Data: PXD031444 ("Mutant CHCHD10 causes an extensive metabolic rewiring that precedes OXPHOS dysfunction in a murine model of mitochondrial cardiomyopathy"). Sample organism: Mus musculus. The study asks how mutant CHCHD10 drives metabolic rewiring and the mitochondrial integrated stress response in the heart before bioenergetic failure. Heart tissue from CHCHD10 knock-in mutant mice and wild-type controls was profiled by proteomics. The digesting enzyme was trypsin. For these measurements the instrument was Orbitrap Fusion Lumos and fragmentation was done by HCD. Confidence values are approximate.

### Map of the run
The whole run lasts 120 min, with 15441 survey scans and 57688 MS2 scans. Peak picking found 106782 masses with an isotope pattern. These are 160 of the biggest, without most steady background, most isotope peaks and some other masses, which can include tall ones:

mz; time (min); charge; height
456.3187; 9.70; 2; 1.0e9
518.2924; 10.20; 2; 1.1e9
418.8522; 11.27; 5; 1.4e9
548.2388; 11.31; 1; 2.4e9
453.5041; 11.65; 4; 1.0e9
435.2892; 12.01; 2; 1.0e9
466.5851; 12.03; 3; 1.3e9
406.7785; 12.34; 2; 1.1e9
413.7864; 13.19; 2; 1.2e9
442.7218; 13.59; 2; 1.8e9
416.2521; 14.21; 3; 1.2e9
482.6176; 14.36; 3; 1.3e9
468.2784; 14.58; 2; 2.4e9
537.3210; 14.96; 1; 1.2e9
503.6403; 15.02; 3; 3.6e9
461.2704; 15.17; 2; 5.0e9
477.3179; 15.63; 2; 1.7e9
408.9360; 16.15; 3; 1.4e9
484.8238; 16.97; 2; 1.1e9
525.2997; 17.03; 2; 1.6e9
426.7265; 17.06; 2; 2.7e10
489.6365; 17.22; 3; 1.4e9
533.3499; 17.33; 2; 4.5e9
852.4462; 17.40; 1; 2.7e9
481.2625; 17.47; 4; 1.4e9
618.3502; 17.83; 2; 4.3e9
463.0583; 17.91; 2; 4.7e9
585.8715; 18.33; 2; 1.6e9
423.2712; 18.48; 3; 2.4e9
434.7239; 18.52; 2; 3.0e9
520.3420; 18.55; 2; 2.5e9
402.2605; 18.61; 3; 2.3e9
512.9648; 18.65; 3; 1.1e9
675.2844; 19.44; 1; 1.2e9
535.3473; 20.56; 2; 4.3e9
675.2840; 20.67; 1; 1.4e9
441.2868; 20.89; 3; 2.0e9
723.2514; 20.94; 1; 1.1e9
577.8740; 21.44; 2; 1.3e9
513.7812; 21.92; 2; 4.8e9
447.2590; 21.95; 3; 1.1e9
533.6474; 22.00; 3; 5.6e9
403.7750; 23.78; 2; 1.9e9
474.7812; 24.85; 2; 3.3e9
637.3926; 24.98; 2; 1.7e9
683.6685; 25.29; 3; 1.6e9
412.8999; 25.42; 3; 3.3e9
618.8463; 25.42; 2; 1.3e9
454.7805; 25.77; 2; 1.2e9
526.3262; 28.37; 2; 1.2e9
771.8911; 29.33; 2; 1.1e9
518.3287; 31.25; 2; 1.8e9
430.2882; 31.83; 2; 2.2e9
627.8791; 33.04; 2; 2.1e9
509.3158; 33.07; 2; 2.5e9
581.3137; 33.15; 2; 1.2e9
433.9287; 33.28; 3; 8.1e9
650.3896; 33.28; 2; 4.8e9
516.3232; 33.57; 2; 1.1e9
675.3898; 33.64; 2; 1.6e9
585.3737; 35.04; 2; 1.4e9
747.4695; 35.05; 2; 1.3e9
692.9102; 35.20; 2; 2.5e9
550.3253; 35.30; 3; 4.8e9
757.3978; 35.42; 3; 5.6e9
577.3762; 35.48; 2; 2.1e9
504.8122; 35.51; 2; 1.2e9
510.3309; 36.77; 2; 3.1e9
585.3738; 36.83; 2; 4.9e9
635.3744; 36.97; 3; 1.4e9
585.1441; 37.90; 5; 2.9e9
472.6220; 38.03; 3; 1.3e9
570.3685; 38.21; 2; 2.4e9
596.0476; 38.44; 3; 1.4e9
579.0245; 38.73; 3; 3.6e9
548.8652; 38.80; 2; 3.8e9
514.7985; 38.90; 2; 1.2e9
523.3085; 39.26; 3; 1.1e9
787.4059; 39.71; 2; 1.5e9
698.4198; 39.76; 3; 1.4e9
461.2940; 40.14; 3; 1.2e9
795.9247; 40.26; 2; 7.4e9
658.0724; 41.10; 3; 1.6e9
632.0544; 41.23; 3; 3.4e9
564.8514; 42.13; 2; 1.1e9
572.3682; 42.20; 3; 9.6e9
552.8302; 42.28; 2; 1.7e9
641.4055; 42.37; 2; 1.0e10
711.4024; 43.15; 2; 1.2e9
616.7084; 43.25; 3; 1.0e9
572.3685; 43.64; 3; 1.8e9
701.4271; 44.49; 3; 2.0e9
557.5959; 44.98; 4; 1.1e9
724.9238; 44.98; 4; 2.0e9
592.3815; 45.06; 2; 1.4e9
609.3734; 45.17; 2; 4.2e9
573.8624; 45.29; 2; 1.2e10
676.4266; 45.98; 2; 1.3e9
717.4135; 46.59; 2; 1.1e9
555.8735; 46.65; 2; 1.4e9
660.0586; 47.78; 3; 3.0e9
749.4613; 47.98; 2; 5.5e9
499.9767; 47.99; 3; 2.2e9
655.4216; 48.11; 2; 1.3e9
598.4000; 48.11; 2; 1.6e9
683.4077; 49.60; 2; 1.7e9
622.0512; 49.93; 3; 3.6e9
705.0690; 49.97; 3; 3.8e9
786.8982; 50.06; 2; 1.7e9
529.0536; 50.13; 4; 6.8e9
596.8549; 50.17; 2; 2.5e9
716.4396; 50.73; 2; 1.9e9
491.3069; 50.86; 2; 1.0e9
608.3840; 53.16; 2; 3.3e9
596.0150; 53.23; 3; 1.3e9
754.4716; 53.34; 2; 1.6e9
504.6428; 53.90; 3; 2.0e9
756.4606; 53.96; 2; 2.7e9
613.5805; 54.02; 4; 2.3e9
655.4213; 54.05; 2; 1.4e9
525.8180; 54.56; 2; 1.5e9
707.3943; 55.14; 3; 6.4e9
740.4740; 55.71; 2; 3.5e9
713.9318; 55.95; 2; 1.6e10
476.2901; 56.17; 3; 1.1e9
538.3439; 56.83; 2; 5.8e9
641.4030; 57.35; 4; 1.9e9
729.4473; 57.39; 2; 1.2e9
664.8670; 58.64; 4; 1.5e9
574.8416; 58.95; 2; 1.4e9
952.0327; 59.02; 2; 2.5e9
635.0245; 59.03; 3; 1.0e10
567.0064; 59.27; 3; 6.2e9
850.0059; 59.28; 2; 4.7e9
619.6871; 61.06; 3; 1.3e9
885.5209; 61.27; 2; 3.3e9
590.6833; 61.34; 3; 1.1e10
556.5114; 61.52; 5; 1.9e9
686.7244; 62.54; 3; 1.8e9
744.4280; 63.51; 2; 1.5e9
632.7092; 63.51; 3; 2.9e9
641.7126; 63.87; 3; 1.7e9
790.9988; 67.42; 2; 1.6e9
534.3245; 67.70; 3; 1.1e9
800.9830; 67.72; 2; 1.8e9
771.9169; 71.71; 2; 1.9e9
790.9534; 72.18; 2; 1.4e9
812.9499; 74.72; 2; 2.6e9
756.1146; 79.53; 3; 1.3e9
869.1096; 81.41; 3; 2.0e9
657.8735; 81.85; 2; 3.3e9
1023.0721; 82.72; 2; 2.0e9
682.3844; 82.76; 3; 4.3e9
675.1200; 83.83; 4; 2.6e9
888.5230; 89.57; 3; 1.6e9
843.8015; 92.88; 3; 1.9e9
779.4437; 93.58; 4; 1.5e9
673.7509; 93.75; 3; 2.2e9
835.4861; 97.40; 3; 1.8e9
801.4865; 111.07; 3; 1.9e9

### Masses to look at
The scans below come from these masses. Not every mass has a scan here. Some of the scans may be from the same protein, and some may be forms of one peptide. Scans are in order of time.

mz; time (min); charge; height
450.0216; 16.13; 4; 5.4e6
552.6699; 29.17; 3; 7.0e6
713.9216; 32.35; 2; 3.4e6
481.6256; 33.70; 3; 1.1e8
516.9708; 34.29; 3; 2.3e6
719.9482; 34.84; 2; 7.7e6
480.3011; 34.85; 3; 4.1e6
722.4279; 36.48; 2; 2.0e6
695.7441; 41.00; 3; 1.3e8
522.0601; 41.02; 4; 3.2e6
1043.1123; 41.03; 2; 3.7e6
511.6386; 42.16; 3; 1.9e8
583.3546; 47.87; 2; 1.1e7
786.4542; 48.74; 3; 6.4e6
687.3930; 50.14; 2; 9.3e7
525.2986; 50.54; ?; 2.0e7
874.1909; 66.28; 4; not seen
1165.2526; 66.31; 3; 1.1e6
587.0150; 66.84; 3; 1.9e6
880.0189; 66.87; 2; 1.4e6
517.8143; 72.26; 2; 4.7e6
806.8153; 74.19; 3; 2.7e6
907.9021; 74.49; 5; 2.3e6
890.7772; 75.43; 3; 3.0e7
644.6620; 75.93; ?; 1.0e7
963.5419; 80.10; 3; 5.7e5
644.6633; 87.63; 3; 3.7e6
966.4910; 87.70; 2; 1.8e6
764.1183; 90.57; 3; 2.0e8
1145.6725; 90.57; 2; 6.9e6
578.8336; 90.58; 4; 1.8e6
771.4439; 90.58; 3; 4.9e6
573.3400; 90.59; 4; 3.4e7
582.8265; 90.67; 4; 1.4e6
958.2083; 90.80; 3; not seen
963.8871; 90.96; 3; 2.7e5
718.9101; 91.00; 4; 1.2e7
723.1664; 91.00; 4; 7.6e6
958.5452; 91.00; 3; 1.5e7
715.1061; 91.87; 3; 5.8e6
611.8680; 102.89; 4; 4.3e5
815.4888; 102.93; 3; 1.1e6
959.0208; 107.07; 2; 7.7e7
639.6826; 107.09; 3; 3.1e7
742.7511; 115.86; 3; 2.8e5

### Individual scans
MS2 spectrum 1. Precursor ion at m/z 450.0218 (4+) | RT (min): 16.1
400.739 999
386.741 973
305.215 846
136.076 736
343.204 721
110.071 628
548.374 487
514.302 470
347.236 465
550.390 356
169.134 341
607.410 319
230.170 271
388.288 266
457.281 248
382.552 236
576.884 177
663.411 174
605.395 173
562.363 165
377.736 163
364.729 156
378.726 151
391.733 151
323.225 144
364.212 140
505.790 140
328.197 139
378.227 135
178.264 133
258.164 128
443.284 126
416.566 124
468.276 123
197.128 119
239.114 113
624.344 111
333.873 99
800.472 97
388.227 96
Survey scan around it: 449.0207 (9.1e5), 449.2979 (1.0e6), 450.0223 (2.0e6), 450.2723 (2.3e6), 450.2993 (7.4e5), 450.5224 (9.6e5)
Peptide: (+304.21)-TRTHINYGVK(+304.21) (confidence 0.99)
Assignments:
110.071 → imm H
136.076 → imm Y
239.114 → internal TH
305.215 → tag ion
343.204 → b6(3+)
391.733 → b4-18(2+)
400.739 → b4(2+)
416.566 → b8(3+)
457.281 → b5(2+)
505.790 → b6-17(2+)
514.302 → b6(2+)
550.390 → y2
562.363 → b2
607.410 → y3
624.344 → b8(2+)
663.411 → b3
800.472 → b4

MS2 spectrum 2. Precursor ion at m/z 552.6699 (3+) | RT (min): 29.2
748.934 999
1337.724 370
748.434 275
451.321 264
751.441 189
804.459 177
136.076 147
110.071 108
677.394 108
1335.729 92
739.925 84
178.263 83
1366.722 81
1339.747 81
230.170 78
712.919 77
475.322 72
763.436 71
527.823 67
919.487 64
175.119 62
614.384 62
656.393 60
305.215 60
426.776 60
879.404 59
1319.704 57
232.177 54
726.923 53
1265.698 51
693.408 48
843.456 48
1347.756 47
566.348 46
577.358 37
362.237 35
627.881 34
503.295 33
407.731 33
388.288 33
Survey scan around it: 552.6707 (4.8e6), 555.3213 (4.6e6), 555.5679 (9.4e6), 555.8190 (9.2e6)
Peptide: (+304.21)-K(+304.21)DTTVTGLGR (confidence 0.90)
Assignments:
175.119 → y1
305.215 → tag ion
426.776 → b2(2+)
503.295 → y5
527.823 → b4(2+)
577.358 → b5(2+)
627.881 → b6(2+)
656.393 → b7(2+)
804.459 → y8
919.487 → y9

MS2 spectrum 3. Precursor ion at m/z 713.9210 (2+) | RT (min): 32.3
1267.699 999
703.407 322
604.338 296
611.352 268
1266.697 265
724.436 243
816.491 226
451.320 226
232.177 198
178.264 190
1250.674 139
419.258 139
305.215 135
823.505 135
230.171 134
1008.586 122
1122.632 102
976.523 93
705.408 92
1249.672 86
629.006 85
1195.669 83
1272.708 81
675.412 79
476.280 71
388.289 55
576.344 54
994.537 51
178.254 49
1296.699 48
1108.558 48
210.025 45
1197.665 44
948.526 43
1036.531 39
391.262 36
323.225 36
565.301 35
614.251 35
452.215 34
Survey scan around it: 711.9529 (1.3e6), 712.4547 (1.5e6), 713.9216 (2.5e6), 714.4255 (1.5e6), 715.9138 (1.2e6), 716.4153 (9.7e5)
Peptide: (+304.21)-NGQVLC(+57.02)K(+304.21) (confidence 0.99)
Assignments:
305.215 → tag ion
391.262 → a1
419.258 → b1
451.320 → y1
476.280 → b2
576.344 → a3
604.338 → b3
611.352 → y2
675.412 → a4
703.407 → b4
705.408 → precursor-17(2+)
724.436 → y3
816.491 → b5
823.505 → y4
948.526 → a6
976.523 → b6
1008.586 → y6

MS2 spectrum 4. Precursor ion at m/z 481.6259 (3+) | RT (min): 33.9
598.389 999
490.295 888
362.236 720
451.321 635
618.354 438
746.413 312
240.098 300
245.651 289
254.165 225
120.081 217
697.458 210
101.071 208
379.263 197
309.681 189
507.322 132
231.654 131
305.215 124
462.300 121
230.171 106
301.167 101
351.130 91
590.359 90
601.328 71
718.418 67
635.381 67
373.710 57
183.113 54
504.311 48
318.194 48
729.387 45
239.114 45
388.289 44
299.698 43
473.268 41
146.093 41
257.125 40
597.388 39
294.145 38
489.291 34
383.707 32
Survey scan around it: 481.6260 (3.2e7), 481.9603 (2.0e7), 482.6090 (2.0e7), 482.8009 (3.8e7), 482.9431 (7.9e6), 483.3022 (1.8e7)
Peptide: (+304.21)-GQQQVFK(+304.21) (confidence 0.99)
Assignments:
101.071 → imm Q
120.081 → imm F
257.125 → internal QQ
299.698 → y2(2+)
305.215 → tag ion
362.236 → b1
451.321 → y1
462.300 → a2
473.268 → b2-17
490.295 → b2
590.359 → a3
598.389 → y2
601.328 → b3-17
618.354 → b3
697.458 → y3
718.418 → a4
729.387 → b4-17
746.413 → b4

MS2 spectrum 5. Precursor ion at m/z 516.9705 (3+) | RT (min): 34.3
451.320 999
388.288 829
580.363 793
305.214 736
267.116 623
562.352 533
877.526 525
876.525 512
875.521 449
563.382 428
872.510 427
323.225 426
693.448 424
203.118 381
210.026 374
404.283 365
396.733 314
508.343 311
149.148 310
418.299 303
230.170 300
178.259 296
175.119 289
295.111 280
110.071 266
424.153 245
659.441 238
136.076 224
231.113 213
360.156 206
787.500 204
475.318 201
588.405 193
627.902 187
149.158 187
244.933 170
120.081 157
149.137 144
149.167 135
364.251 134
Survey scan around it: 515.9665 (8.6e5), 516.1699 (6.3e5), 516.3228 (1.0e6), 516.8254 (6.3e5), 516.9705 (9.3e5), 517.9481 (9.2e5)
Peptide: M(+15.99)FEK(+304.21)LEK(+304.21) (confidence 0.99)
Assignments:
120.081 → imm F
231.113 → b2-64
267.116 → a2
295.111 → b2
305.214 → tag ion
360.156 → b3-64
424.153 → b3
451.320 → y1
562.352 → y2-18
563.382 → y4(2+)
580.363 → y2
627.902 → y5(2+)
693.448 → y3

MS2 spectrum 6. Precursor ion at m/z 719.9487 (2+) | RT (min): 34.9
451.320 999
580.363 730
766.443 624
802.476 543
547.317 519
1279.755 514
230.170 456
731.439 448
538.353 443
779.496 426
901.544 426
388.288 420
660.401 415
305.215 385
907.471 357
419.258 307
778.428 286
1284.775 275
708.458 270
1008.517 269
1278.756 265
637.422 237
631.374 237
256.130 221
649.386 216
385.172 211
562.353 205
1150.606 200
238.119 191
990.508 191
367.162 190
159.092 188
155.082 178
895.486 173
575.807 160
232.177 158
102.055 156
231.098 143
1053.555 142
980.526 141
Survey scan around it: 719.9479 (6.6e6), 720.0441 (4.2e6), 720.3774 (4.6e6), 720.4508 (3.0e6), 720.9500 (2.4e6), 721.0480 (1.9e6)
Peptide: (+304.21)-NQIAAVSK(+304.21) (confidence 0.99)
Assignments:
305.215 → tag ion
419.258 → b1
451.320 → y1
538.353 → y2
547.317 → b2
637.422 → y3
660.401 → b3
708.458 → y4
731.439 → b4
779.496 → y5
802.476 → b5
901.544 → b6

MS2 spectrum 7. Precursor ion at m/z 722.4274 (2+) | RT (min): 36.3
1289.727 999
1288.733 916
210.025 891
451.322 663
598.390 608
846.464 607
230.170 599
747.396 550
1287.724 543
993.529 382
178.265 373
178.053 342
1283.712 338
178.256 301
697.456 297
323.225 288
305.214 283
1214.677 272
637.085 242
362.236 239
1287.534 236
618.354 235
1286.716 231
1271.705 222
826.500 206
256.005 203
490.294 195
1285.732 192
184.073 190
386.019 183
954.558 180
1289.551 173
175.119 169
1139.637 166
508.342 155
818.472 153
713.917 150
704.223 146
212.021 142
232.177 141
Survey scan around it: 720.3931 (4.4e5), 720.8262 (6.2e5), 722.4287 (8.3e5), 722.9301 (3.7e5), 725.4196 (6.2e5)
Compared with scan 4, this peptide measures about 0.98 Da heavier. Shared peaks include scan 4's b1, b2, b3, y1, y2 and y3. Shifted by that mass: scan 4's b4 to 747.396.
Peptide: (+304.21)-GQQQ(+0.98)VFK(+304.21) (confidence 0.99)
Assignments:
305.214 → tag ion
362.236 → b1
451.322 → y1
490.294 → b2
598.390 → y2
618.354 → b3
697.456 → y3
713.917 → precursor-17(2+)
747.396 → b4
818.472 → a5
826.500 → y4
846.464 → b5
954.558 → y5
993.529 → b6

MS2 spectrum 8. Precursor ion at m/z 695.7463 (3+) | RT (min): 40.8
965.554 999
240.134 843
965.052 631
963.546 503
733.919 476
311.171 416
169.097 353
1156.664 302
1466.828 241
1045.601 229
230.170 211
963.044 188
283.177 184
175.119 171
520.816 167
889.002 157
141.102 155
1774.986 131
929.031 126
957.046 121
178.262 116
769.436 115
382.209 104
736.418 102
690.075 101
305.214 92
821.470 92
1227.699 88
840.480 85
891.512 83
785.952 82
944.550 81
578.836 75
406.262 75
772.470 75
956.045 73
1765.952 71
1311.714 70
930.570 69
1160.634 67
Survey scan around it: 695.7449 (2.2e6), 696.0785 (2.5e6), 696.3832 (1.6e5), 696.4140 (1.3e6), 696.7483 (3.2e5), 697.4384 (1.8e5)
Peptide: (+304.21)-TSK(+304.21)DTTASAVAVGLR (confidence 0.99)
Assignments:
175.119 → y1
305.214 → tag ion
406.262 → b1
520.816 → b4(2+)
690.075 → precursor-17(3+)
736.418 → b9(2+)
772.470 → y8
785.952 → b10(2+)
821.470 → b11(2+)
840.480 → y14(2+)
944.550 → y10
1045.601 → y11
1160.634 → y12

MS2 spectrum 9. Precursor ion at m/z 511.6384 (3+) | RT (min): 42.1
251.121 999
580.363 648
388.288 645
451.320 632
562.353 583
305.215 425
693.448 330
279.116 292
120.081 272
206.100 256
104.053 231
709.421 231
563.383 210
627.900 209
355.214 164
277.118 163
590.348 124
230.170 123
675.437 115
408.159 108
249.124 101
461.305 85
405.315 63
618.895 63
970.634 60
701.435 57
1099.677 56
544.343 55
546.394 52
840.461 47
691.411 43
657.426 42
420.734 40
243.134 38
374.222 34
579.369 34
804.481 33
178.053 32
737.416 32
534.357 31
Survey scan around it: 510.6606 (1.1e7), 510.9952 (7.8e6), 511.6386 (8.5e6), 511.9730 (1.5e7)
Relative to scan 5, the neutral mass is about 16.00 Da lighter. The peaks in common include that scan's y1, y2, y3, y4(2+) and y5(2+). Moved by the same mass: scan 5's b2 to 279.116, b3 to 408.159.
Peptide: MFEK(+304.21)LEK(+304.21) (confidence 0.99)
Assignments:
104.053 → imm M
120.081 → imm F
243.134 → internal LE
249.124 → internal FE-28
251.121 → a2
277.118 → internal FE
279.116 → b2
305.215 → tag ion
408.159 → b3
420.734 → b4(2+)
451.320 → y1
546.394 → internal K(+304.21)L
562.353 → y2-18
563.383 → y4(2+)
580.363 → y2
618.895 → y5-18(2+)
627.900 → y5(2+)
675.437 → y3-18
691.411 → internal FEK(+304.21)-18
693.448 → y3
701.435 → y6(2+)
709.421 → internal FEK(+304.21)
804.481 → internal EK(+304.21)LE
840.461 → b4

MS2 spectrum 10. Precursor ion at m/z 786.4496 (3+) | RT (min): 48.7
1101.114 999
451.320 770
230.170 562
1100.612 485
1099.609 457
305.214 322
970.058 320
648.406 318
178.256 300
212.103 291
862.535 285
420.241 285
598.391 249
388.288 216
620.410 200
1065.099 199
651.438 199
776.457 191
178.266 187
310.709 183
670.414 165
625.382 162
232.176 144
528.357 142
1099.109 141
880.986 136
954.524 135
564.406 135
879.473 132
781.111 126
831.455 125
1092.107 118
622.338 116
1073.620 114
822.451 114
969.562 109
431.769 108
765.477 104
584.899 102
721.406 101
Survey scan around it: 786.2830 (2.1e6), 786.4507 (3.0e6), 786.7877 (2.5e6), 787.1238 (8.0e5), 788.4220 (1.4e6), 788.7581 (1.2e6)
Peptide: (+304.21)-DTTVTGLGR(+14.02)GQQQVFK(+304.21) (confidence 0.35)
Assignments:
305.214 → tag ion
420.241 → b1
451.320 → y1
598.391 → y2
622.338 → b3
721.406 → b4
822.451 → b5
879.473 → b6
969.562 → y15(2+)

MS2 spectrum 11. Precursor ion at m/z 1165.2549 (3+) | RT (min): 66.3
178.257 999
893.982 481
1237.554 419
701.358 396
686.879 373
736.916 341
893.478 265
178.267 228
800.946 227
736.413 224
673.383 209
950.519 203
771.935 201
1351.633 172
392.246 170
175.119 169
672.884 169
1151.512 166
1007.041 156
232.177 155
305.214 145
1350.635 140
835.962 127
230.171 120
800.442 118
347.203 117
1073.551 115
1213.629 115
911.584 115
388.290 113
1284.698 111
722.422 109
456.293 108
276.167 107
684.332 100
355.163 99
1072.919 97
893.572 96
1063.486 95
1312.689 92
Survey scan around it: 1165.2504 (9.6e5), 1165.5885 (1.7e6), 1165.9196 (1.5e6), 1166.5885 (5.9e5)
Peptide: (+304.21)-SSK(+304.21)PGC(+57.02)FVAGADINMLSSC(+57.02)TTPQEATR (confidence 0.99)
Assignments:
175.119 → y1
276.167 → y2
305.214 → tag ion
347.203 → y3
355.163 → internal PQE
392.246 → b1
456.293 → b3(2+)
684.332 → y6-17
686.879 → b7(2+)
701.358 → y6
736.413 → b8(2+)
736.916 → b8(2+) M+1
771.935 → b9(2+)
800.442 → b10(2+)
800.946 → b10(2+) M+1
835.962 → b11(2+)
893.478 → b12(2+)
893.572 → b3-18
893.982 → b12(2+) M+1
911.584 → b3
1007.041 → b14(2+)
1063.486 → y9
1237.554 → y11
1350.635 → y12
1351.633 → y12 M+1

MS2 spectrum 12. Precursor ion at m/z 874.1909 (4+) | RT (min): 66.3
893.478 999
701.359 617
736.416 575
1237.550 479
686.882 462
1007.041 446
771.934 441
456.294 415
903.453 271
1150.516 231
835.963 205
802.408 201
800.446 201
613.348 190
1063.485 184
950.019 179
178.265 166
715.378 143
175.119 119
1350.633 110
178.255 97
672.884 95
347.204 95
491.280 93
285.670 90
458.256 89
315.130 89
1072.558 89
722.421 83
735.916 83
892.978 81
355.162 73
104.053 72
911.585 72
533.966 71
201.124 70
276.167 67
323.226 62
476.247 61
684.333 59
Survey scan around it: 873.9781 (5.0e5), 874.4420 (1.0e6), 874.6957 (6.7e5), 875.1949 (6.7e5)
Same neutral mass as scan 11, at another charge and at about the same time. Shared peaks include that scan's b14(2+), y1, y2, y3, y6, y9, y11 and y12.
Peptide: (+304.21)-SSK(+304.21)PGC(+57.02)FVAGADINMLSSC(+57.02)TTPQEATR (confidence 0.99)
Assignments:
104.053 → imm M
175.119 → y1
201.124 → internal LS
276.167 → y2
315.130 → internal AGAD
347.204 → y3
355.162 → internal PQE
456.294 → b3(2+)
476.247 → y4
613.348 → b6(2+)
684.333 → y6-17
686.882 → b7(2+)
701.359 → y6
736.416 → b8(2+)
771.934 → b9(2+)
800.446 → b10(2+)
802.408 → y7
835.963 → b11(2+)
893.478 → b12(2+)
903.453 → y8
911.585 → b3
950.019 → b13(2+)
1007.041 → b14(2+)
1063.485 → y9
1072.558 → b15(2+)
1150.516 → y10
1237.550 → y11
1350.633 → y12

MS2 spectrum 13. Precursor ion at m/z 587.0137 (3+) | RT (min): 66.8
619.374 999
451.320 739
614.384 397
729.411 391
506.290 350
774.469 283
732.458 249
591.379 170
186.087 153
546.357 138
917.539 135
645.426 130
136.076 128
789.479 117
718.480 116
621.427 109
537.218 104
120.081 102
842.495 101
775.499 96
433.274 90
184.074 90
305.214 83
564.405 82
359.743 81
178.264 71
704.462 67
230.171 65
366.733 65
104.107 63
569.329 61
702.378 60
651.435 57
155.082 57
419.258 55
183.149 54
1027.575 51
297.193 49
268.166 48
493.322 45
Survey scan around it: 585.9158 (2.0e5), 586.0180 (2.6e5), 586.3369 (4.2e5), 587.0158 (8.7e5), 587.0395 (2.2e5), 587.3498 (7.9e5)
Peptide: (+304.21)-SNLIGQLDYK(+304.21) (confidence 0.99)
Assignments:
136.076 → imm Y
186.087 → internal GQ
305.214 → tag ion
451.320 → y1
506.290 → b2
591.379 → a3
614.384 → y2
619.374 → b3
704.462 → a4
729.411 → y3
732.458 → b4
789.479 → b5
842.495 → y4
917.539 → b6
1027.575 → y6

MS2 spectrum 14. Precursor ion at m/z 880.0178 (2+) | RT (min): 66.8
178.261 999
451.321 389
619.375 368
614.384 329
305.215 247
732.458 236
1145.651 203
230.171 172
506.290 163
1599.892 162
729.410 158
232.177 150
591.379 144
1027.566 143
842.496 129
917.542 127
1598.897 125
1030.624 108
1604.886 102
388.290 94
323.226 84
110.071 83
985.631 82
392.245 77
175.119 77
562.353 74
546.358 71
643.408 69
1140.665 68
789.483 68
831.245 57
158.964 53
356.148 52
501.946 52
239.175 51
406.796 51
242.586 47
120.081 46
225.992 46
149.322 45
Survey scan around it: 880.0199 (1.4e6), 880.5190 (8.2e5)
The same neutral mass as scan 13, in a different charge state and at about the same time. Recurring here: scan 13's b3, b4, b5, b6, y1, y2, y3 and y4.
Peptide: (+304.21)-SNLIGQLDYK(+304.21) (confidence 0.99)
Assignments:
305.215 → tag ion
392.245 → b1
451.321 → y1
506.290 → b2
591.379 → a3
614.384 → y2
619.375 → b3
729.410 → y3
732.458 → b4
789.483 → b5
842.496 → y4
917.542 → b6
1030.624 → b7
1140.665 → y7
1145.651 → b8

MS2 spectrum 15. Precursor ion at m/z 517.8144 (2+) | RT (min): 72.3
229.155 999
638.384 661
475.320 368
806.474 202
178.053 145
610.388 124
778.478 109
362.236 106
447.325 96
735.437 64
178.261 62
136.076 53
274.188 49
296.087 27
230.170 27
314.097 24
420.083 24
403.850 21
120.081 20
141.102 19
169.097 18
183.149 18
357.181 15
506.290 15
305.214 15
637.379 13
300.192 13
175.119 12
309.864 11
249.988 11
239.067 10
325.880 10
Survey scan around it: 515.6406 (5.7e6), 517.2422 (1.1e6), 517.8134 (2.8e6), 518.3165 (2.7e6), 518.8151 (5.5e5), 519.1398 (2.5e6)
Peptide: (+304.21)-GLYPAPL (confidence 0.90)
Assignments:
136.076 → imm Y
141.102 → internal PA-28
169.097 → internal PA
229.155 → y2
300.192 → y3
305.214 → tag ion
362.236 → b1
447.325 → a2
475.320 → b2
610.388 → a3
638.384 → b3
735.437 → b4
778.478 → a5
806.474 → b5

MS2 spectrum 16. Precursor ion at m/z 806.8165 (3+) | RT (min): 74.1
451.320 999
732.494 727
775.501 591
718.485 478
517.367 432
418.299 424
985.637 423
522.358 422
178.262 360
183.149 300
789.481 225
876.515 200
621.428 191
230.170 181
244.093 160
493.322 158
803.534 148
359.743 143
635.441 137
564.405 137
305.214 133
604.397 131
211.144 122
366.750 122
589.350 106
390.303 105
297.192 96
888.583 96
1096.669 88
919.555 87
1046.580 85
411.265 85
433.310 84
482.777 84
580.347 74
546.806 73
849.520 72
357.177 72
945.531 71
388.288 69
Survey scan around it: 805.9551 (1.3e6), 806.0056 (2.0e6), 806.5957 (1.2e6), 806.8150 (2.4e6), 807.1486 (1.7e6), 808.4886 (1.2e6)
Peptide: (+304.21)-KM(+15.99)GLVDQLVEPLGPGIK(+304.21) (confidence 0.85); or K(+304.21)M(+15.99)GLVDQLVEPLGPGIK(+304.21) (confidence 0.15)
The doubt is over which residue is modified.
Assignments, assuming the first:
183.149 → internal PL-28
211.144 → internal PL
244.093 → internal DQ
305.214 → tag ion
357.177 → internal DQL
359.743 → y4(2+)
433.310 → b1
451.320 → y1
482.777 → b6(2+)
493.322 → y7(2+)
546.806 → b7(2+)
564.405 → y2
580.347 → b2
604.397 → y3-17
621.428 → y3
718.485 → y4
775.501 → y5
849.520 → b5
888.583 → y6
985.637 → y7
1096.669 → y8-18

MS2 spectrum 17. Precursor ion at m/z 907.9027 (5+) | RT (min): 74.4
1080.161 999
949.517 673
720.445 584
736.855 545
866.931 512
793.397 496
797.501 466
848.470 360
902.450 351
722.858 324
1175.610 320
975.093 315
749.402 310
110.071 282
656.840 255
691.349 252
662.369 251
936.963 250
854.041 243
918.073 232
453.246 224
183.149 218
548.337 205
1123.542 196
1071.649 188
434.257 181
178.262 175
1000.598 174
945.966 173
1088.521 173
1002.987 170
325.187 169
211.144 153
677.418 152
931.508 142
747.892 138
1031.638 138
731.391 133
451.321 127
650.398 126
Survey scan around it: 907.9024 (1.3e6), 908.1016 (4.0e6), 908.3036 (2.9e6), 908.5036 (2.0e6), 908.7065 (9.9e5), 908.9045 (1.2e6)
Peptide: (+304.21)-EVESVTPEHC(+57.02)IFASNTSALPINQIAAVSK(+304.21)RPEK(+304.21) (confidence 0.99)
Assignments:
110.071 → imm H
183.149 → internal LP-28
211.144 → internal LP
325.187 → internal PIN
434.257 → b1
451.321 → y1
453.246 → internal PINQ
650.398 → y12(3+)
656.840 → b9(2+)
662.369 → b3
677.418 → y3
720.445 → y14(3+)
731.391 → b4-18
736.855 → b10(2+)
749.402 → b4
793.397 → b11(2+)
797.501 → y9(2+)
848.470 → b5
854.041 → y10(2+)
866.931 → b12(2+)
902.450 → b13(2+)
918.073 → y11(2+)
931.508 → b6-18
936.963 → b14-18(2+)
945.966 → b14(2+)
949.517 → b6
975.093 → y12(2+)
1002.987 → b15(2+)
1031.638 → y13(2+)
1071.649 → y14-17(2+)
1080.161 → y14(2+)
1088.521 → b17-17(2+)
1123.542 → b18-18(2+)
1175.610 → b8

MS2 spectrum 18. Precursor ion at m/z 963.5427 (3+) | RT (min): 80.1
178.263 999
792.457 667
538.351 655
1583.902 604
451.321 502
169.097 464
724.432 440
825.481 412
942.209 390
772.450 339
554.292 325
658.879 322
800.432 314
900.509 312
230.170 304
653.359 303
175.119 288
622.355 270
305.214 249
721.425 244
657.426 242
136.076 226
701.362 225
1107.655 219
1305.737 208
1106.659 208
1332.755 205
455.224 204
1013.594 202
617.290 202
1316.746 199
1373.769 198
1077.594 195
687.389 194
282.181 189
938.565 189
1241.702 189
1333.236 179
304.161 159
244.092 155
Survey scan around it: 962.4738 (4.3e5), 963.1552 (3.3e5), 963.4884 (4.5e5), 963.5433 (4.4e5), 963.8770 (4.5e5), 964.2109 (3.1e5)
Peptide: (+304.21)-M(+15.99)GLVDQLVEPLGPGIK(+304.21)SPEER (confidence 0.90)
Assignments:
175.119 → y1
304.161 → y2
305.214 → tag ion
617.290 → y5
622.355 → b3
657.426 → b4-64
658.879 → y9(2+)
687.389 → y10(2+)
721.425 → b4
772.450 → b5-64
792.457 → y12(2+)
900.509 → b6-64
942.209 → precursor-64(3+)
1013.594 → b7-64
1077.594 → b7
1241.702 → b9-64
1316.746 → y9
1373.769 → y10
1583.902 → y12

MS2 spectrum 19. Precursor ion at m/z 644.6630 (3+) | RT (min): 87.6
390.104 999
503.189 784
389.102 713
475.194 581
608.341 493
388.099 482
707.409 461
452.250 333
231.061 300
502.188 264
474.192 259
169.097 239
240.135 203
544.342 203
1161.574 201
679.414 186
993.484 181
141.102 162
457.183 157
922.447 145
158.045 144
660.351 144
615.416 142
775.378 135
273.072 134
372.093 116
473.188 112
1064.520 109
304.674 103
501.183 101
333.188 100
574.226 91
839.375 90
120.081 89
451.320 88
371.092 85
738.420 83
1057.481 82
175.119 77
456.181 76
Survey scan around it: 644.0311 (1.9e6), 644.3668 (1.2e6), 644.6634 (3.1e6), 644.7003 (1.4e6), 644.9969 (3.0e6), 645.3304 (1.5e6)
Peptide: (+304.21)-M(+15.99)VGVPAAFDMM(+15.99)LTGR (confidence 0.50); or (+304.21)-M(+15.99)VGVPAAFDM(+15.99)MLTGR (confidence 0.45)
The doubt is over which residue is modified.
Assignments, assuming the first:
120.081 → imm F
175.119 → y1
333.188 → y3
452.250 → b1
544.342 → b3-64
608.341 → b3
660.351 → y6-64
679.414 → a4
707.409 → b4
775.378 → y7-64
839.375 → y7
922.447 → y8-64
993.484 → y9-64
1057.481 → y9
1064.520 → y10-64
1161.574 → y11-64

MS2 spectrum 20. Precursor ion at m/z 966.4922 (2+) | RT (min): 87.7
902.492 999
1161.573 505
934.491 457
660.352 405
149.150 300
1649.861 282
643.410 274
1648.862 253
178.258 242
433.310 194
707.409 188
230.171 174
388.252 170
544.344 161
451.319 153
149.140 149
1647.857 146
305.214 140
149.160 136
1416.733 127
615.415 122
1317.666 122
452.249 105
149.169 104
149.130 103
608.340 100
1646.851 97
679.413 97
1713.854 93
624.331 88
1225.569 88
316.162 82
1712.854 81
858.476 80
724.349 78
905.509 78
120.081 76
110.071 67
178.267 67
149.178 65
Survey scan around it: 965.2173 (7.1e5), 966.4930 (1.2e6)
Peptide: (+304.21)-M(+15.99)VGVPAAFDM(+15.99)MLTGR (confidence 0.50); or (+304.21)-M(+15.99)VGVPAAFDMM(+15.99)LTGR (confidence 0.40)
The doubt is over which residue is modified.
Assignments, assuming the first:
120.081 → imm F
305.214 → tag ion
316.162 → y3-17
452.249 → b1
544.344 → b3-64
608.340 → b3
643.410 → b4-64
660.352 → y6-64
679.413 → a4
707.409 → b4
724.349 → y6
934.491 → precursor-64(2+)
1161.573 → y11-64
1225.569 → y11
1317.666 → y13-64
1416.733 → y14-64

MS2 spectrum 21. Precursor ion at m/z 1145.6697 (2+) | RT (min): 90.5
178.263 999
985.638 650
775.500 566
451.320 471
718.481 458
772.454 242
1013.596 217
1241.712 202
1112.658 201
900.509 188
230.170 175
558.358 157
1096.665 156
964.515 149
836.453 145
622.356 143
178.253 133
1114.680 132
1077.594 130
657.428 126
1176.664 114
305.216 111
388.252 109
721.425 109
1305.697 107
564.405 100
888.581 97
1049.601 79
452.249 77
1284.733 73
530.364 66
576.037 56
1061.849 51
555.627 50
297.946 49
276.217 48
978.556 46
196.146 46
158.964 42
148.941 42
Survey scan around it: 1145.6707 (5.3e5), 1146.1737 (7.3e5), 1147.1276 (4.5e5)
Relative to scan 16, this peptide measures about 128.10 Da lighter. The peaks in common include scan 16's y1, y2, y4, y5, y6 and y7. Shifted by that mass: that scan's b2 to 452.249 (b1 here), b5 to 721.425 (b4 here).
Peptide: (+304.21)-M(+15.99)GLVDQLVEPLGPGIK(+304.21) (confidence 0.99)
Assignments:
305.216 → tag ion
451.320 → y1
452.249 → b1
558.358 → b3-64
564.405 → y2
622.356 → b3
657.428 → b4-64
718.481 → y4
721.425 → b4
772.454 → b5-64
775.500 → y5
836.453 → b5
888.581 → y6
900.509 → b6-64
964.515 → b6
985.638 → y7
1013.596 → b7-64
1049.601 → a7
1077.594 → b7
1096.665 → y8-18
1112.658 → b8-64
1114.680 → y8
1176.664 → b8
1241.712 → b9-64
1305.697 → b9

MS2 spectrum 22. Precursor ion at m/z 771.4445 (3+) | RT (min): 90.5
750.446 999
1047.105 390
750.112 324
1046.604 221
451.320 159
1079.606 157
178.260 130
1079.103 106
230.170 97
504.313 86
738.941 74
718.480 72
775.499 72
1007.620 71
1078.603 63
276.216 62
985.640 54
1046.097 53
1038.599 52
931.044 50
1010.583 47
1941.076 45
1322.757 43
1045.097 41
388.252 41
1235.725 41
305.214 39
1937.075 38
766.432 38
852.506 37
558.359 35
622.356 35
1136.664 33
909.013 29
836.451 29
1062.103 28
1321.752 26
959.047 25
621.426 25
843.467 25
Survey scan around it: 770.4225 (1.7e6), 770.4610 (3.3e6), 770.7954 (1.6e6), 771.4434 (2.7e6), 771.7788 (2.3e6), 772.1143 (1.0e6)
Relative to scan 21, the neutral mass is about 21.99 Da heavier. Recurring here: scan 21's b3, b5, y1, y4, y5 and y7. Shifted by that mass: scan 21's y8 to 1136.664.
Peptide: (+304.21)-M(+15.99)GLVDQLVEPLGPGIK(+304.21) and a sodium ion in place of a proton (+21.982 Da), position not fixed by the fragments (confidence 0.90)
Assignments:
305.214 → tag ion
388.252 → y5(2+)
451.320 → y1
558.359 → b3-64
621.426 → y3
622.356 → b3
718.480 → y4
738.941 → y11(2+)
750.112 → precursor-64(3+)
775.499 → y5
836.451 → b5
931.044 → y15(2+)
985.640 → y7
1136.664 → y8
1235.725 → y9

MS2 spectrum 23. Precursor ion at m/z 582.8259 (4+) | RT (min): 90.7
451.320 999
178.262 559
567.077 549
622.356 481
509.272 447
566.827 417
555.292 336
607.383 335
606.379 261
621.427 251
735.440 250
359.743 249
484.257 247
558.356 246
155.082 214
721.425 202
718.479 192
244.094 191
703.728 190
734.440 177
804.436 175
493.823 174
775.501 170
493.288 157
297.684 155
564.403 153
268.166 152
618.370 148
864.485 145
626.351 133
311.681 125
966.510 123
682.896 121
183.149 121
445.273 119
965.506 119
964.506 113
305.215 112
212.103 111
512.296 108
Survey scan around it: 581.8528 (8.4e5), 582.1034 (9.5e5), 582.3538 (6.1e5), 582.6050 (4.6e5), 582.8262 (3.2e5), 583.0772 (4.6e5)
Against scan 21, the neutral mass is about 37.95 Da heavier. Recurring here: that scan's b3, b4, b6, y1, y2, y4 and y5.
Peptide: (+304.21)-M(+15.99)GLVDQLVEPLGPGIK(+304.21) and a calcium ion in place of two protons (+37.947 Da), position not fixed by the fragments (confidence 0.90)
Assignments:
212.103 → internal GPG
268.166 → internal PLG
305.215 → tag ion
359.743 → y4(2+)
445.273 → b2-64
451.320 → y1
509.272 → b2
558.356 → b3-64
564.403 → y2
566.827 → precursor-64(4+)
567.077 → precursor-64(4+) M+1
621.427 → y3
622.356 → b3
626.351 → y9(2+)
682.896 → y10(2+)
718.479 → y4
721.425 → b4
775.501 → y5
804.436 → y12(2+)
964.506 → b6
965.506 → b6 M+1
966.510 → b6 M+2

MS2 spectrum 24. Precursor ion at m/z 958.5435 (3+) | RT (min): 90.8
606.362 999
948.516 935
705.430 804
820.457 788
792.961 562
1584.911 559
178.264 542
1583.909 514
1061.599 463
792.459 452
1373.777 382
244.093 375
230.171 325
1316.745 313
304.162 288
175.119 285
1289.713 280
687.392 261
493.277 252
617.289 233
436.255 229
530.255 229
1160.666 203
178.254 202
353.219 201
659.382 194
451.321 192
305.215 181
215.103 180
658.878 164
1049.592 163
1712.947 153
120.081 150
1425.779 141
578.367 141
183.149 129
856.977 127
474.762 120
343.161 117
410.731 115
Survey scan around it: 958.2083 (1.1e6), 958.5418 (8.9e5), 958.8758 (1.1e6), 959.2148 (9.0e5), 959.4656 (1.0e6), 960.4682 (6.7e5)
Peptide: (+304.21)-MGLVDQLVEPLGPGIK(+304.21)SPEER isolated at M+1 (confidence 0.99)
Assignments:
175.119 → y1
215.103 → internal VD
244.093 → internal DQ
304.162 → y2
305.215 → tag ion
343.161 → internal VDQ
436.255 → b1
493.277 → b2
530.255 → y4
578.367 → a3
606.362 → b3
617.289 → y5
658.878 → y9(2+)
659.382 → y9(2+) M+1
687.392 → y10(2+)
705.430 → b4
792.459 → y12(2+)
792.961 → y12(2+) M+1
820.457 → b5
856.977 → y13(2+)
948.516 → b6
1049.592 → y6
1061.599 → b7
1160.666 → b8
1289.713 → b9
1316.745 → y9
1373.777 → y10
1583.909 → y12
1584.911 → y12 M+1
1712.947 → y13

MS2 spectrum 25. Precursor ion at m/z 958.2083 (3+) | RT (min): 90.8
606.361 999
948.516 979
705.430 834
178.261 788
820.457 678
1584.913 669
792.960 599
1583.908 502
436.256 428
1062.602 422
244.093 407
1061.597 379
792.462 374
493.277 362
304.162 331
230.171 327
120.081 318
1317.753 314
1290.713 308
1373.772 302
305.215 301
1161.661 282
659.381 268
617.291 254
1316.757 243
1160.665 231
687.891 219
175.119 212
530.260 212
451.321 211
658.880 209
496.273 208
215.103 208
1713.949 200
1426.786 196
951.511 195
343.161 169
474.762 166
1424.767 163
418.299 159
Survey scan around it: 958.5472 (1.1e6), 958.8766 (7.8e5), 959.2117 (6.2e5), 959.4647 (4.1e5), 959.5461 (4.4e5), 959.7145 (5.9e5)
Compared with scan 18, the neutral mass is about 16.00 Da lighter. The peaks in common include scan 18's y1, y2, y5, y9, y9(2+), y10, y12 and y12(2+). Shifted by that mass: that scan's b3 to 606.361, b4 to 705.430, b7 to 1061.597.
Peptide: (+304.21)-MGLVDQLVEPLGPGIK(+304.21)SPEER (confidence 0.99)
Assignments:
175.119 → y1
215.103 → internal VD
244.093 → internal DQ
304.162 → y2
305.215 → tag ion
343.161 → internal VDQ
436.256 → b1
493.277 → b2
530.260 → y4
606.361 → b3
617.291 → y5
658.880 → y9(2+)
659.381 → y9(2+) M+1
705.430 → b4
792.462 → y12(2+)
792.960 → y12(2+) M+1
820.457 → b5
948.516 → b6
1061.597 → b7
1062.602 → b7 M+1
1160.665 → b8
1161.661 → b8 M+1
1316.757 → y9
1317.753 → y9 M+1
1373.772 → y10
1583.908 → y12
1584.913 → y12 M+1

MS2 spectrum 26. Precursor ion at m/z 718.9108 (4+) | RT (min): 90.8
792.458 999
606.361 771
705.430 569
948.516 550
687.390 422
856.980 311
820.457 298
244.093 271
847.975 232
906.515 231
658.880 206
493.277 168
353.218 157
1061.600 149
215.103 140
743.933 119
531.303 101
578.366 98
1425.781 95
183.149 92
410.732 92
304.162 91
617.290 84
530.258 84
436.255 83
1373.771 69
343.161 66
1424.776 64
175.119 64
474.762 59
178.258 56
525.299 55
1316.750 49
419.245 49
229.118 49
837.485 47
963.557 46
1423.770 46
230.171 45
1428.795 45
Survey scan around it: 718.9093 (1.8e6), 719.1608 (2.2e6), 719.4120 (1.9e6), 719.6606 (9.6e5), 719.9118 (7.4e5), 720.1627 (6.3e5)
The same neutral mass as scan 25, in a different charge state and at about the same time. The peaks in common include that scan's y1, y2, y4, y5, y9, y9(2+), y10 and y12(2+).
Peptide: (+304.21)-MGLVDQLVEPLGPGIK(+304.21)SPEER (confidence 0.99)
Assignments:
175.119 → y1
215.103 → internal VD
229.118 → internal VE
244.093 → internal DQ
304.162 → y2
343.161 → internal VDQ
436.255 → b1
493.277 → b2
525.299 → y6(2+)
530.258 → y4
578.366 → a3
606.361 → b3
617.290 → y5
658.880 → y9(2+)
687.390 → y10(2+)
705.430 → b4
743.933 → y11(2+)
792.458 → y12(2+)
820.457 → b5
847.975 → y13-18(2+)
856.980 → y13(2+)
906.515 → y14(2+)
948.516 → b6
1061.600 → b7
1316.750 → y9
1373.771 → y10

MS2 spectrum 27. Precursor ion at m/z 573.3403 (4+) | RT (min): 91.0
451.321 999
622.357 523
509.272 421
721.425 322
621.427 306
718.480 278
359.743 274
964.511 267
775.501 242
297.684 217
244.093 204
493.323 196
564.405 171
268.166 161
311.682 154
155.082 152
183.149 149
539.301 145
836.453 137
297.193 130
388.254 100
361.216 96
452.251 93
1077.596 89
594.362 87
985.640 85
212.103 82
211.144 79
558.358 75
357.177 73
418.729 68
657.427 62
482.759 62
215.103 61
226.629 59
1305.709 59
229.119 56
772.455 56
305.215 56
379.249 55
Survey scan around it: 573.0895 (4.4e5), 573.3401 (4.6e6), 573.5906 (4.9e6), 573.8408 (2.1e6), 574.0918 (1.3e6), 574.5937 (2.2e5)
Same neutral mass as scan 21, in a different charge state and at about the same time. Recurring here: that scan's b6, b7, b9, y1, y2, y4, y5 and y7.
Peptide: (+304.21)-M(+15.99)GLVDQLVEPLGPGIK(+304.21) (confidence 0.99)
Assignments:
155.082 → internal GP
183.149 → internal PL-28
211.144 → internal PL
212.103 → internal GPG
215.103 → internal VD
229.119 → internal VE
244.093 → internal DQ
268.166 → internal PLG
305.215 → tag ion
357.177 → internal DQL
359.743 → y4(2+)
388.254 → y5(2+)
451.321 → y1
452.251 → b1
493.323 → y7(2+)
509.272 → b2
558.358 → b3-64
564.405 → y2
594.362 → a3
621.427 → y3
622.357 → b3
657.427 → b4-64
718.480 → y4
721.425 → b4
772.455 → b5-64
775.501 → y5
836.453 → b5
964.511 → b6
985.640 → y7
1077.596 → b7
1305.709 → b9

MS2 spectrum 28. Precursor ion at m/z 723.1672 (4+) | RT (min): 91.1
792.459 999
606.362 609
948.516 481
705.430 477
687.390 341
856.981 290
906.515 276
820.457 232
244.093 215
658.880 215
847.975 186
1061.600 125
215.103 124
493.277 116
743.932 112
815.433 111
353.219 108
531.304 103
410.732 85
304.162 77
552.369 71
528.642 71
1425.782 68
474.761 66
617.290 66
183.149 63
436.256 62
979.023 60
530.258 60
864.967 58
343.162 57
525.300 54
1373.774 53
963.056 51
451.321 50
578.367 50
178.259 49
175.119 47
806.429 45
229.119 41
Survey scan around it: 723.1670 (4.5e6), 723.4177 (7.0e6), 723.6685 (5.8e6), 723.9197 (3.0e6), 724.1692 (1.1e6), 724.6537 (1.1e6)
Peptide: (+304.21)-MGLVDQLVEP(+15.99)LGPGIK(+304.21)SPEER isolated at M+1 (confidence 0.90)
Assignments:
175.119 → y1
215.103 → internal VD
229.119 → internal VE
244.093 → internal DQ
304.162 → y2
343.162 → internal VDQ
436.256 → b1
493.277 → b2
525.300 → y6(2+)
530.258 → y4
578.367 → a3
606.362 → b3
617.290 → y5
658.880 → y9(2+)
687.390 → y10(2+)
705.430 → b4
743.932 → y11(2+)
792.459 → a5
820.457 → b5
948.516 → b6
1061.600 → b7
1373.774 → y10

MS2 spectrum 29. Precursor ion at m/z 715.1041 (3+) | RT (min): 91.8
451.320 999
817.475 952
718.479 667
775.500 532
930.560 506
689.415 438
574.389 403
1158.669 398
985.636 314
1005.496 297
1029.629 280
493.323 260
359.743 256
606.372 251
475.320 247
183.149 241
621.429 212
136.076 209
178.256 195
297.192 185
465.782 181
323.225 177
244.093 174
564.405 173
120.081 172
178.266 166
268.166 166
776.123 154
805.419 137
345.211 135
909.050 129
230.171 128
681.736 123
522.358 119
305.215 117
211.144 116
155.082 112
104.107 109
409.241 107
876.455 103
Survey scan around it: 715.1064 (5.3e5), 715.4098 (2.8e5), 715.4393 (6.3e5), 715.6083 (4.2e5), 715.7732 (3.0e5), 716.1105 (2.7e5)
Against scan 21, this peptide measures about 147.03 Da lighter. Shared peaks include that scan's y1, y2, y4, y5 and y7. Moved by the same mass: scan 21's b3 to 475.320 (b2 here), b4 to 574.389 (b3 here), b5 to 689.415 (b4 here), b6 to 817.475 (b5 here), b7 to 930.560 (b6 here).
Peptide: (+304.21)-GLVDQLVEPLGPGIK(+304.21) (confidence 0.99)
Assignments:
155.082 → internal GP
183.149 → internal PL-28
211.144 → internal PL
244.093 → internal DQ
268.166 → internal PLG
305.215 → tag ion
359.743 → y4(2+)
451.320 → y1
475.320 → b2
493.323 → y7(2+)
564.405 → y2
574.389 → b3
621.429 → y3
689.415 → b4
718.479 → y4
775.500 → y5
817.475 → b5
930.560 → b6
985.636 → y7
1029.629 → b7
1158.669 → b8

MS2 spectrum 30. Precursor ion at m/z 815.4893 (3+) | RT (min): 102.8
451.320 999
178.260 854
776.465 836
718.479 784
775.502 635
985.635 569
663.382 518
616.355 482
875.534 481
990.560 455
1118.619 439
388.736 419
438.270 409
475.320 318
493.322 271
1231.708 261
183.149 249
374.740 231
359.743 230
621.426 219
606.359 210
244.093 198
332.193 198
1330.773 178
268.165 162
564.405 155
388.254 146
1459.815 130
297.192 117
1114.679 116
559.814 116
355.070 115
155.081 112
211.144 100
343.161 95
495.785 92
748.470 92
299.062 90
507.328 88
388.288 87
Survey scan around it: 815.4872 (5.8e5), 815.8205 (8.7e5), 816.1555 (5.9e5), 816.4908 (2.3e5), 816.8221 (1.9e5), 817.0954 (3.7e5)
Compared with scan 16, the neutral mass is about 26.02 Da heavier. Recurring here: that scan's y1, y2, y3, y4, y4(2+), y5, y7 and y7(2+). Shifted by that mass, divided by the ion's charge: scan 16's b2 to 606.359, b5 to 875.534, b6(2+) to 495.785, b7(2+) to 559.814.
Peptide: (+304.21)-K(+42.01)MGLVDQLVEPLGPGIK(+304.21) (confidence 0.90)
Assignments:
155.081 → internal GP
183.149 → internal PL-28
211.144 → internal PL
244.093 → internal DQ
268.165 → internal PLG
332.193 → b3(2+)
343.161 → internal VDQ
359.743 → y4(2+)
388.254 → y5(2+)
388.736 → b4(2+)
438.270 → b5(2+)
451.320 → y1
475.320 → b1
493.322 → y7(2+)
495.785 → b6(2+)
559.814 → b7(2+)
564.405 → y2
606.359 → b2
616.355 → b8(2+)
621.426 → y3
663.382 → b3
718.479 → y4
748.470 → a4
775.502 → y5
776.465 → b4
875.534 → b5
985.635 → y7
990.560 → b6
1114.679 → y8
1118.619 → b7
1231.708 → b8
1330.773 → b9
1459.815 → b10

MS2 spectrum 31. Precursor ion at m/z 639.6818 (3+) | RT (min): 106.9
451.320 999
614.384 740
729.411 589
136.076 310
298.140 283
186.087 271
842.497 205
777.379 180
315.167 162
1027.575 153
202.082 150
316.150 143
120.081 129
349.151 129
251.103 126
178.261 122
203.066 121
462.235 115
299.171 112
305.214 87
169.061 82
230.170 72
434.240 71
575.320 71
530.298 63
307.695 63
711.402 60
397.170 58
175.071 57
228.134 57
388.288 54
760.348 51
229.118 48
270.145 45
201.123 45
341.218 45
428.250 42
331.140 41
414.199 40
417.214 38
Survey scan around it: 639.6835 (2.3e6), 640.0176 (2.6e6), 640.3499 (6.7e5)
Relative to scan 14, this peptide measures about 158.00 Da heavier. The peaks in common include that scan's y1, y2, y3 and y4. Moved by the same mass: that scan's b3 to 777.379 (b7 here).
Peptide: DSIFSNLIGQLDYK(+304.21) (confidence 0.99)
Assignments:
120.081 → imm F
136.076 → imm Y
175.071 → a2
186.087 → internal GQ
201.123 → internal SI
202.082 → internal SN
203.066 → b2
228.134 → internal NL
229.118 → internal LD
298.140 → b3-18
299.171 → internal IGQ
305.214 → tag ion
307.695 → y2(2+)
315.167 → internal SNL
316.150 → b3
331.140 → internal FSN-18
341.218 → internal NLI
349.151 → internal FSN
414.199 → internal GQLD
428.250 → internal SNLI
451.320 → y1
462.235 → internal IFSN
614.384 → y2
711.402 → y3-18
729.411 → y3
760.348 → b7-17
777.379 → b7
842.497 → y4
1027.575 → y6

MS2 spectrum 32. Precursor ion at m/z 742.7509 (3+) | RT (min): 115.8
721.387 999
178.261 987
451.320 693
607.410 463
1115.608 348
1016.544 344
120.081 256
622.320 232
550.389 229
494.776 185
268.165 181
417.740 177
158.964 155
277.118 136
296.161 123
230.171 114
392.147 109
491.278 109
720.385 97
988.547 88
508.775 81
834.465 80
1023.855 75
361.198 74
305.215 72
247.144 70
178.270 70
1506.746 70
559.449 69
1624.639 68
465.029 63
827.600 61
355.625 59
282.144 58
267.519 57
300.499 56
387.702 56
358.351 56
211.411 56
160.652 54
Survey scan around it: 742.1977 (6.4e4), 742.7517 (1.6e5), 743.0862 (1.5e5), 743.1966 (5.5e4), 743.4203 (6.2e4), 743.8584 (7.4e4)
Peptide: (+304.21)-ADMVIE(-18.01)AVFEDLGVK(+304.21) (confidence 0.90)
Assignments:
120.081 → imm F
247.144 → internal VF
277.118 → internal FE
282.144 → internal E(-18.01)AV
296.161 → internal IE(-18.01)A
305.215 → tag ion
392.147 → internal FED
451.320 → y1
491.278 → b2
550.389 → y2
607.410 → y3
622.320 → b3
721.387 → b4
834.465 → b5
988.547 → a7
1016.544 → b7
1115.608 → b8
1506.746 → b11

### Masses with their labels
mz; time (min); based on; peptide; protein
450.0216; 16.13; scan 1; (+304.21)-TRTHINYGVK(+304.21); Hadha
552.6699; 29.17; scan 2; (+304.21)-K(+304.21)DTTVTGLGR; Hadha
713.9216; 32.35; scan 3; (+304.21)-NGQVLC(+57.02)K(+304.21); Hadha
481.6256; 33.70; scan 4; (+304.21)-GQQQVFK(+304.21); Hadha
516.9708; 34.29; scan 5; M(+15.99)FEK(+304.21)LEK(+304.21); Hadha
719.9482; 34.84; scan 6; (+304.21)-NQIAAVSK(+304.21); Hadha
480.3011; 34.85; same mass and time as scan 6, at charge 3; (+304.21)-NQIAAVSK(+304.21); Hadha
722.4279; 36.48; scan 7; (+304.21)-GQQQ(+0.98)VFK(+304.21); Hadha
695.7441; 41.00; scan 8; (+304.21)-TSK(+304.21)DTTASAVAVGLR; Hadha
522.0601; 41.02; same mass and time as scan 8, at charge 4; (+304.21)-TSK(+304.21)DTTASAVAVGLR; Hadha
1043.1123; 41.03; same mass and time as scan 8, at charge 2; (+304.21)-TSK(+304.21)DTTASAVAVGLR; Hadha
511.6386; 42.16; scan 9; MFEK(+304.21)LEK(+304.21); Hadha
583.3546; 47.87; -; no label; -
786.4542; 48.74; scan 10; (+304.21)-DTTVTGLGR(+14.02)GQQQVFK(+304.21) (only a guess); Hadha, if the peptide is right
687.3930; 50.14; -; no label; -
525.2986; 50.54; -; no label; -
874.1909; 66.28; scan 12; (+304.21)-SSK(+304.21)PGC(+57.02)FVAGADINMLSSC(+57.02)TTPQEATR; Hadha
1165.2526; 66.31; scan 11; (+304.21)-SSK(+304.21)PGC(+57.02)FVAGADINMLSSC(+57.02)TTPQEATR; Hadha
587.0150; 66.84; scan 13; (+304.21)-SNLIGQLDYK(+304.21); Hadha
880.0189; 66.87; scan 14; (+304.21)-SNLIGQLDYK(+304.21); Hadha
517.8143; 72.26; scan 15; (+304.21)-GLYPAPL; Hadha
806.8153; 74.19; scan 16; (+304.21)-KM(+15.99)GLVDQLVEPLGPGIK(+304.21) (site uncertain); Hadha
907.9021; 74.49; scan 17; (+304.21)-EVESVTPEHC(+57.02)IFASNTSALPINQIAAVSK(+304.21)RPEK(+304.21); Hadha
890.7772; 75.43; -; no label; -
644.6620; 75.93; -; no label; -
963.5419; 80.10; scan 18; (+304.21)-M(+15.99)GLVDQLVEPLGPGIK(+304.21)SPEER; Hadha
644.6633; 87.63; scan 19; (+304.21)-M(+15.99)VGVPAAFDMM(+15.99)LTGR (site uncertain); Hadha
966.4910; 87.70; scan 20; (+304.21)-M(+15.99)VGVPAAFDM(+15.99)MLTGR (site uncertain); Hadha
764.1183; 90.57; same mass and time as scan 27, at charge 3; (+304.21)-M(+15.99)GLVDQLVEPLGPGIK(+304.21); Hadha
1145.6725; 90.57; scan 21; (+304.21)-M(+15.99)GLVDQLVEPLGPGIK(+304.21); Hadha
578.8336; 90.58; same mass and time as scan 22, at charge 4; (+304.21)-M(+15.99)GLVDQLVEPLGPGIK(+304.21) with a sodium ion in place of a proton (+21.982 Da); the site is not settled; Hadha
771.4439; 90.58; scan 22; (+304.21)-M(+15.99)GLVDQLVEPLGPGIK(+304.21) plus a sodium ion in place of a proton (+21.982 Da), site not determined; Hadha
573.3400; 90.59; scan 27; (+304.21)-M(+15.99)GLVDQLVEPLGPGIK(+304.21); Hadha
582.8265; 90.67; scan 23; (+304.21)-M(+15.99)GLVDQLVEPLGPGIK(+304.21) with a calcium ion in place of two protons (+37.947 Da); the site is not settled; Hadha
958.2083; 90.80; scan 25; (+304.21)-MGLVDQLVEPLGPGIK(+304.21)SPEER; Hadha
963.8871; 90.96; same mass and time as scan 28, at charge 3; (+304.21)-MGLVDQLVEP(+15.99)LGPGIK(+304.21)SPEER isolated at M+1; Hadha
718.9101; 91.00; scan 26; (+304.21)-MGLVDQLVEPLGPGIK(+304.21)SPEER; Hadha
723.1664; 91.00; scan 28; (+304.21)-MGLVDQLVEP(+15.99)LGPGIK(+304.21)SPEER isolated at M+1; Hadha
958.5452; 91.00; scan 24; (+304.21)-MGLVDQLVEPLGPGIK(+304.21)SPEER isolated at M+1; Hadha
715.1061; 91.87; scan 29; (+304.21)-GLVDQLVEPLGPGIK(+304.21); Hadha
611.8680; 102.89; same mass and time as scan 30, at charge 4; (+304.21)-K(+42.01)MGLVDQLVEPLGPGIK(+304.21); Hadha
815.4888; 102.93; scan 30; (+304.21)-K(+42.01)MGLVDQLVEPLGPGIK(+304.21); Hadha
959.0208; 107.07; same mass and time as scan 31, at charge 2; DSIFSNLIGQLDYK(+304.21); Hadha
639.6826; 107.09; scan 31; DSIFSNLIGQLDYK(+304.21); Hadha
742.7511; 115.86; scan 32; (+304.21)-ADMVIE(-18.01)AVFEDLGVK(+304.21); Hadha

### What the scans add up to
- Scans 1, 2, 3, 4, 5, 6, 7, 8, 9, 11, 12, 13, 14, 15, 16, 17, 18, 19, 20, 21, 22, 23, 24, 25, 26, 27, 28, 29, 30, 31 and 32: 18 peptides of Trifunctional enzyme subunit alpha, mitochondrial (Hadha, Q8BMS1). These scans cover residues 37-46, 92-118, 126-132, 191-205, 214-235, 296-302, 344-350, 390-406, 423-436, 441-455, 461-493 and 517-531 of its 763 residues. Scan 10 may belong here too.